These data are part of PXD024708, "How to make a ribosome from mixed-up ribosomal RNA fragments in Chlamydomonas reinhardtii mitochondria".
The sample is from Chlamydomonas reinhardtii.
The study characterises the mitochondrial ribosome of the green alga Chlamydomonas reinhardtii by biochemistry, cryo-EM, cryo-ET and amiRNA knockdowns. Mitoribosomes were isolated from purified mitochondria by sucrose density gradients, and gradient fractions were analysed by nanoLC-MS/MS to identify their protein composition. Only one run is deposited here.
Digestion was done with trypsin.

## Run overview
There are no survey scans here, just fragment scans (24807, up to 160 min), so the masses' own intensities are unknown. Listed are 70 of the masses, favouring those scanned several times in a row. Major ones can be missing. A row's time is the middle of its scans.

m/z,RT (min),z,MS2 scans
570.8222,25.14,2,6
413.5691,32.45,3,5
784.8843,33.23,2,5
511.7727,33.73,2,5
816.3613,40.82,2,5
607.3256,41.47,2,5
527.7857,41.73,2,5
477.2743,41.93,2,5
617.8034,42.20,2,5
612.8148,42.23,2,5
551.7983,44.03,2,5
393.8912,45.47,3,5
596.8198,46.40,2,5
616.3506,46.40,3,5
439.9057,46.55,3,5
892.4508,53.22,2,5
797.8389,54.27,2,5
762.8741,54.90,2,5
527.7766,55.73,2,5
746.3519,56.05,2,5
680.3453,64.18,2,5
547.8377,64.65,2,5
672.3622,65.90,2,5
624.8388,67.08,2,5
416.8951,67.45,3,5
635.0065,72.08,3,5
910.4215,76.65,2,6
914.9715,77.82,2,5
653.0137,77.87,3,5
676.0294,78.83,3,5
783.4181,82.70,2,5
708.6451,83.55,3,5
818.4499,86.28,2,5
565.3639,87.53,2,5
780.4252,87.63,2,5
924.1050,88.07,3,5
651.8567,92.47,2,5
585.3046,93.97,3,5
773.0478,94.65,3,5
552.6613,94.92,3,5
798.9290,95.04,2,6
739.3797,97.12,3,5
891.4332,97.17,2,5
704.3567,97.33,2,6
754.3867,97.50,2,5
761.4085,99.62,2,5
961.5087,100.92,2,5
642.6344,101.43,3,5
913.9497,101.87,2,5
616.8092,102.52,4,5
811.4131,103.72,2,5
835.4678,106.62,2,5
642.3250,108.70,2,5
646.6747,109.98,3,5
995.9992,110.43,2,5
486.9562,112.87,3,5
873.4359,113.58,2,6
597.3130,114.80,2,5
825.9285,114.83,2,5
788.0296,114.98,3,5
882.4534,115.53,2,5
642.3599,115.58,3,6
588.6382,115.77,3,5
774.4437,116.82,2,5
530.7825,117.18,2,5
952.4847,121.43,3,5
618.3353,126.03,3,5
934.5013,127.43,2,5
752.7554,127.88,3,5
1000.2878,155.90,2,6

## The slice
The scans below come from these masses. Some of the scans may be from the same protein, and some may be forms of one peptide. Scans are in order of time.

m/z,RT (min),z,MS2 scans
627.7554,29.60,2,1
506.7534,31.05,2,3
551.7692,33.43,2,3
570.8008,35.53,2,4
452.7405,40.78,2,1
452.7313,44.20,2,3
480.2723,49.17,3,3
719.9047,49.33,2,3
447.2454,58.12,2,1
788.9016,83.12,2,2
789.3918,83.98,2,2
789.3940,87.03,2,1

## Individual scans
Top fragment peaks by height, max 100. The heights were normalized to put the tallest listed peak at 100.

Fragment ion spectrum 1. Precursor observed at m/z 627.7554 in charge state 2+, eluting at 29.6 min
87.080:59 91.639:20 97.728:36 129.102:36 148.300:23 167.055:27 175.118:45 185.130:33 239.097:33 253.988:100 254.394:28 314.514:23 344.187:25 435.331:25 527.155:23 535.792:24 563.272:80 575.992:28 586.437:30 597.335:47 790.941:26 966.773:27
Interpretation: no confident match

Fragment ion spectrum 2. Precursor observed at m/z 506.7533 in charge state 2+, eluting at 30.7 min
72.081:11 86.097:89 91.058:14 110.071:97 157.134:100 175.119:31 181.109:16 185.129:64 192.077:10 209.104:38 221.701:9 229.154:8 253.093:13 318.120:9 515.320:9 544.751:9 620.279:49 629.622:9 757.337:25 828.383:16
Interpretation: ALAHDGLC(+57.02)R (prob. 85%)
Protein: 40S ribosomal protein S12 (CHLRE_04g214503v5, A8J9T0)
Interpreted peaks: 86.097 is L/I immonium; 110.071 is H immonium; 157.134 is a2; 175.119 is y1; 181.109 is internal AH-CO; 185.129 is b2; 209.104 is internal AH; 253.093 is internal HD; 318.120 is y2-NH3; 620.279 is y5; 757.337 is y6; 828.383 is y7

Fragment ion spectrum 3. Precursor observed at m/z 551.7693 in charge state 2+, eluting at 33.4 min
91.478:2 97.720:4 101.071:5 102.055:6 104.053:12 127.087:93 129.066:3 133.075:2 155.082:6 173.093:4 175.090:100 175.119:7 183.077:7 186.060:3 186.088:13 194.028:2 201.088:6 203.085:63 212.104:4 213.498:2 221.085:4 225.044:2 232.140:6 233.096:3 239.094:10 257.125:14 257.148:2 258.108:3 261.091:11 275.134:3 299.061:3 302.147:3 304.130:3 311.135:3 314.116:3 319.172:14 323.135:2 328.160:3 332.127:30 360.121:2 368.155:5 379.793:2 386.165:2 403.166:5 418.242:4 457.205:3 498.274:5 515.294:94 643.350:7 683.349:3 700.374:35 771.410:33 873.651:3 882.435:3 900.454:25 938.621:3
Interpretation: AMEAGQPVSGR (prob. 99%)
Protein: S1 motif domain-containing protein (CHLRE_10g432200v5, A8IB56)
Interpreted peaks: 101.071 is Q immonium; 102.055 is E immonium; 104.053 is M immonium; 129.066 is internal AG; 173.093 is internal EA-CO; 175.090 is a2; 175.119 is y1; 183.077 is internal EA-H2O; 186.088 is internal GQ; 201.088 is internal EA; 203.085 is b2; 232.140 is y2; 233.096 is internal ME-CO; 257.125 is internal AGQ; 258.108 is internal EAG; 261.091 is internal ME; 302.147 is y3-NH3; 304.130 is a3; 314.116 is b3-H2O; 319.172 is y3; 332.127 is b3; 386.165 is internal EAGQ; 403.166 is b4; 418.242 is y4; 515.294 is y5; 643.350 is y6; 683.349 is y7-NH3; 700.374 is y7; 771.410 is y8; 882.435 is y9-H2O; 900.454 is y9

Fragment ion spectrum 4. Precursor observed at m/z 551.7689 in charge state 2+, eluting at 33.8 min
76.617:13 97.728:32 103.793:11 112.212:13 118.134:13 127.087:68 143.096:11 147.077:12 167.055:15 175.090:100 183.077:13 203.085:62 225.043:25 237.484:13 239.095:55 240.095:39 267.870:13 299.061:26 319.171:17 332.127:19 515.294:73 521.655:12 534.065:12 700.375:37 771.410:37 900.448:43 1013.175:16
Same precursor as scan 3 and at about the same time. Recurring here: scan 3's b2, b3, y3, y5, y7, y8 and y9.
Interpretation: AMEAGQPVSGR (prob. 99%)
Protein: S1 motif domain-containing protein (CHLRE_10g432200v5, A8IB56)
Interpreted peaks: 175.090 is a2; 203.085 is b2; 319.171 is y3; 332.127 is b3; 515.294 is y5; 700.375 is y7; 771.410 is y8; 900.448 is y9

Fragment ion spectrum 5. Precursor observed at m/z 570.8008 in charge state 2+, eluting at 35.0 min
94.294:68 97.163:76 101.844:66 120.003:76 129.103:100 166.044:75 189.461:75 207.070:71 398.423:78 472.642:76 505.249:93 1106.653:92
Interpretation: KALAHDGLC(+57.02)R (prob. 60%)
Protein: 40S ribosomal protein S12 (CHLRE_04g214503v5, A8J9T0), if the peptide is right
Interpreted peaks: 505.249 is y4

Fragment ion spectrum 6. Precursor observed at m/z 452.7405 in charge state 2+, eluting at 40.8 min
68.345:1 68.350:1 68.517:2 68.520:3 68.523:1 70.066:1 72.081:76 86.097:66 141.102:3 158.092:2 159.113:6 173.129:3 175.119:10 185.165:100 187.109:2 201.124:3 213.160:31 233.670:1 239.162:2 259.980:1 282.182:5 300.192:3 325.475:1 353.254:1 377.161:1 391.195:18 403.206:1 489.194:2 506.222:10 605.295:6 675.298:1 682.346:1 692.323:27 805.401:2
Interpretation: VLSVDSER (prob. 99%)
Protein: S1 motif domain-containing protein (CHLRE_10g432200v5, A8IB56)
Interpreted peaks: 72.081 is V immonium; 86.097 is L/I immonium; 158.092 is y1-NH3; 159.113 is internal SV-CO; 173.129 is internal LS-CO; 175.119 is y1; 185.165 is a2; 187.109 is internal SV; 201.124 is internal LS; 213.160 is b2; 282.182 is b3-H2O; 300.192 is b3; 391.195 is y3; 403.206 is y7++; 489.194 is y4-NH3; 506.222 is y4; 605.295 is y5; 675.298 is y6-NH3; 692.323 is y6; 805.401 is y7

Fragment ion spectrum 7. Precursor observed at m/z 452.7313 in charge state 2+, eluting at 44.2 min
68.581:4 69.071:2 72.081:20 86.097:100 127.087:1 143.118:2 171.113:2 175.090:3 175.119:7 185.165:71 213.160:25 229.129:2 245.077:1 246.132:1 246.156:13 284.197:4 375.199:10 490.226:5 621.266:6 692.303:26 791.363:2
Interpretation: IVAMDEAR (prob. 99%)
Protein: S1 motif domain-containing protein (CHLRE_10g432200v5, A8IB56)
Interpreted peaks: 72.081 is V immonium; 86.097 is L/I immonium; 143.118 is internal VA-CO; 171.113 is internal VA; 175.119 is y1; 185.165 is a2; 213.160 is b2; 229.129 is y2-NH3; 245.077 is internal DE; 246.156 is y2; 284.197 is b3; 375.199 is y3; 490.226 is y4; 621.266 is y5; 692.303 is y6

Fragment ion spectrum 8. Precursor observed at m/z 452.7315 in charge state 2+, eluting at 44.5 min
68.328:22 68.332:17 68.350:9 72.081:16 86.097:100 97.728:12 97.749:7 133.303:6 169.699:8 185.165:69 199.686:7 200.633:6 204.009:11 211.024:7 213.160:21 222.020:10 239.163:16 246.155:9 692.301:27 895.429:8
The same precursor as scan 7 and at about the same time. Shared peaks include scan 7's b2, y2 and y6.
Interpretation: IVAMDEAR (prob. 75%)
Protein: S1 motif domain-containing protein (CHLRE_10g432200v5, A8IB56), if the peptide is right
Interpreted peaks: 72.081 is V immonium; 86.097 is L/I immonium; 185.165 is a2; 213.160 is b2; 246.155 is y2; 692.301 is y6

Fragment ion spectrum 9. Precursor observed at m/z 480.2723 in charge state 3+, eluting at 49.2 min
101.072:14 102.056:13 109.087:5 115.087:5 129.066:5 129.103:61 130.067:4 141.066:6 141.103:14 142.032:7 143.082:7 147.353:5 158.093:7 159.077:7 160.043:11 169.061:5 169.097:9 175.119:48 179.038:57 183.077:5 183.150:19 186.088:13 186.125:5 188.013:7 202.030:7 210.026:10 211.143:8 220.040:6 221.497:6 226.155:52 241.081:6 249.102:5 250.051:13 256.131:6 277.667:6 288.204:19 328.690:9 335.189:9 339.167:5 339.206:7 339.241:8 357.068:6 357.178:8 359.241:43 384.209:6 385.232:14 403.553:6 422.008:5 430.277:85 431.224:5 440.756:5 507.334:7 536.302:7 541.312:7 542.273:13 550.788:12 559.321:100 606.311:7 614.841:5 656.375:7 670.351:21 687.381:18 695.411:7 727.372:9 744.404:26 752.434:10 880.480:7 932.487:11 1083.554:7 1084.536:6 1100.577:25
Interpretation: LPKPASTGQEAALR (prob. 99%)
Protein: S1 motif domain-containing protein (CHLRE_10g432200v5, A8IB56)
Interpreted peaks: 101.072 is Q immonium; 102.056 is E immonium; 115.087 is internal AA-CO; 141.066 is internal AS-H2O; 141.103 is internal PA-CO; 143.082 is internal AA; 158.093 is y1-NH3; 159.077 is internal AS; 169.097 is internal PA; 175.119 is y1; 183.150 is a2; 186.088 is internal GQ; 211.143 is b2; 226.155 is internal PK; 256.131 is internal PAS; 288.204 is y2; 335.189 is y6-H2O++; 339.206 is b7-H2O++; 339.241 is b3; 357.178 is internal PAST; 359.241 is y3; 430.277 is y4; 440.756 is b9++; 507.334 is b5; 541.312 is y5-H2O; 542.273 is y11-NH3++; 550.788 is y11++; 559.321 is y5; 614.841 is y12++; 670.351 is y6-NH3; 687.381 is y6; 695.411 is b7; 727.372 is y7-NH3; 744.404 is y7; 752.434 is b8; 880.480 is b9; 932.487 is y9; 1083.554 is y11-NH3; 1100.577 is y11

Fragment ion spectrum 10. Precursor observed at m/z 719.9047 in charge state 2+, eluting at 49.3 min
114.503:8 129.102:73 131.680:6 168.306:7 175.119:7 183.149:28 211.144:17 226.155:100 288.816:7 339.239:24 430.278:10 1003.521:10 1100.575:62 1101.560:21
Same neutral mass as scan 9, in a different charge state and at about the same time. The peaks in common include scan 9's b2, b3, y1, y4 and y11.
Interpretation: LPKPASTGQEAALR (prob. 90%)
Protein: S1 motif domain-containing protein (CHLRE_10g432200v5, A8IB56)
Interpreted peaks: 175.119 is y1; 183.149 is a2; 211.144 is b2; 226.155 is internal PK; 339.239 is b3; 430.278 is y4; 1003.521 is y10; 1100.575 is y11

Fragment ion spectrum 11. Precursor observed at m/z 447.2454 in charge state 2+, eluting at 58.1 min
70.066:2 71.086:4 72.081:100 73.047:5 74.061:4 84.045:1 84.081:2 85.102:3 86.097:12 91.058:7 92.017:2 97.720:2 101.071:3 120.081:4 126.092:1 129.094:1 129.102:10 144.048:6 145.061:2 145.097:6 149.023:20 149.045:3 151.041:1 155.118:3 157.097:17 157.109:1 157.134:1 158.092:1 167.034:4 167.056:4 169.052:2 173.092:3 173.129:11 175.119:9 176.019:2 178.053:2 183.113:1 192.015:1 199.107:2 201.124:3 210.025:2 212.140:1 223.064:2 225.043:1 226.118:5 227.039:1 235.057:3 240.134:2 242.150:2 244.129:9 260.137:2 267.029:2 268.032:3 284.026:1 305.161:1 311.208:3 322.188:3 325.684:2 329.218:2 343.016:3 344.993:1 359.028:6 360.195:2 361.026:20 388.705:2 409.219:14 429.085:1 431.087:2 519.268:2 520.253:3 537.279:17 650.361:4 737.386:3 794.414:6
Interpretation: VGSLQSFR (prob. 99%)
Protein: S1 motif domain-containing protein (CHLRE_10g432200v5, A8IB56)
Interpreted peaks: 72.081 is V immonium; 84.045 is Q-NH3 immonium; 86.097 is L/I immonium; 101.071 is Q immonium; 120.081 is F immonium; 129.102 is a2; 145.061 is internal GS; 157.097 is b2; 157.109 is y1-H2O; 158.092 is y1-NH3; 173.129 is internal SL-CO; 175.119 is y1; 183.113 is internal SL-H2O; 201.124 is internal SL; 226.118 is b3-H2O; 242.150 is internal LQ; 244.129 is b3; 260.137 is y4-H2O++; 305.161 is y2-NH3; 322.188 is y2; 325.684 is y5++; 360.195 is y6-H2O++; 388.705 is y7-H2O++; 409.219 is y3; 519.268 is y4-H2O; 520.253 is y4-NH3; 537.279 is y4; 650.361 is y5; 737.386 is y6; 794.414 is y7

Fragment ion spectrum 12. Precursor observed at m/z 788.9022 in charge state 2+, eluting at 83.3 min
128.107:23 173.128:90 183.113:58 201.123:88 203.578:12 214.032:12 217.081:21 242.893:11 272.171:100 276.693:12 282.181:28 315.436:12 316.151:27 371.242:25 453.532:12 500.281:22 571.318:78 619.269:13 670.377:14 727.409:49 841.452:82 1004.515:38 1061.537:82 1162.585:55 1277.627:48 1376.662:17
Interpretation: VTVDTGYNGVAEVPR (prob. 99%)
Protein: S1 motif domain-containing protein (CHLRE_10g432200v5, A8IB56)
Interpreted peaks: 173.128 is a2; 183.113 is b2-H2O; 201.123 is b2; 217.081 is internal DT; 272.171 is y2; 282.181 is b3-H2O; 316.151 is internal TVD; 371.242 is y3; 500.281 is y4; 571.318 is y5; 670.377 is y6; 727.409 is y7; 841.452 is y8; 1004.515 is y9; 1061.537 is y10; 1162.585 is y11; 1277.627 is y12; 1376.662 is y13

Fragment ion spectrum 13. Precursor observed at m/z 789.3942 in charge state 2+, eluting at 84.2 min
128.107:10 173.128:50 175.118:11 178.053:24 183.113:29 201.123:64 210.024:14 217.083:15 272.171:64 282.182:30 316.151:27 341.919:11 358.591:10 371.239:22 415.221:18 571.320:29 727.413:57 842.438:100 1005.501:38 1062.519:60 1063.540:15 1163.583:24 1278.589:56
Compared with scan 12, this peptide measures about 0.98 Da heavier. Shared peaks include that scan's b2, y2, y3, y5 and y7. Shifted by that mass: scan 12's y8 to 842.438, y9 to 1005.501, y10 to 1062.519, y11 to 1163.583, y12 to 1278.589.
Interpretation: VTVDTGYN(+0.98)GVAEVPR (prob. 99%)
Protein: S1 motif domain-containing protein (CHLRE_10g432200v5, A8IB56)
Interpreted peaks: 173.128 is a2; 175.118 is y1; 183.113 is b2-H2O; 201.123 is b2; 217.083 is internal DT; 272.171 is y2; 282.182 is b3-H2O; 316.151 is internal TVD; 371.239 is y3; 415.221 is b4; 571.320 is y5; 727.413 is y7; 842.438 is y8; 1005.501 is y9; 1062.519 is y10; 1163.583 is y11; 1278.589 is y12

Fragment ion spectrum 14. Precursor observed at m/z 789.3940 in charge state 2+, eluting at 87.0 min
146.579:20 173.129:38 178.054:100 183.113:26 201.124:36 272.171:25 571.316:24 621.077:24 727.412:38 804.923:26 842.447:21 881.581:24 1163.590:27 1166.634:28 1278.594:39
The same precursor as scan 13, but 3 min later. Shared peaks include that scan's b2, y2, y5, y7, y8, y11 and y12.
Interpretation: VTVDTGYN(+0.98)GVAEVPR (prob. 99%)
Protein: S1 motif domain-containing protein (CHLRE_10g432200v5, A8IB56)
Interpreted peaks: 173.129 is a2; 183.113 is b2-H2O; 201.124 is b2; 272.171 is y2; 571.316 is y5; 727.412 is y7; 842.447 is y8; 1163.590 is y11; 1278.594 is y12

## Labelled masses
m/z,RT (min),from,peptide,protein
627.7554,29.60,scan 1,unknown,-
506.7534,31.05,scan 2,ALAHDGLC(+57.02)R,40S ribosomal protein S12 (A8J9T0)
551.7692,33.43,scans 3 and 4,AMEAGQPVSGR,S1 motif domain-containing protein (A8IB56)
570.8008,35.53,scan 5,KALAHDGLC(+57.02)R (uncertain),"40S ribosomal protein S12 (A8J9T0), if the peptide is right"
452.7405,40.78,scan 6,VLSVDSER,S1 motif domain-containing protein (A8IB56)
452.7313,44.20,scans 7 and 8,IVAMDEAR,S1 motif domain-containing protein (A8IB56)
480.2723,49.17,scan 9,LPKPASTGQEAALR,S1 motif domain-containing protein (A8IB56)
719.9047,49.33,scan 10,LPKPASTGQEAALR,S1 motif domain-containing protein (A8IB56)
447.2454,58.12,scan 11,VGSLQSFR,S1 motif domain-containing protein (A8IB56)
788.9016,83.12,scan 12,VTVDTGYNGVAEVPR,S1 motif domain-containing protein (A8IB56)
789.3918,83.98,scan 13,VTVDTGYN(+0.98)GVAEVPR,S1 motif domain-containing protein (A8IB56)
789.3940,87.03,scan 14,VTVDTGYN(+0.98)GVAEVPR,S1 motif domain-containing protein (A8IB56)

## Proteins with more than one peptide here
- Scans 3, 4, 6, 7, 9, 10, 11, 12, 13 and 14: 6 peptides of S1 motif domain-containing protein (CHLRE_10g432200v5, A8IB56). These scans cover residues 53-66, 87-109, 176-186 and 219-234 of its 253 residues. Scan 8 may belong here too.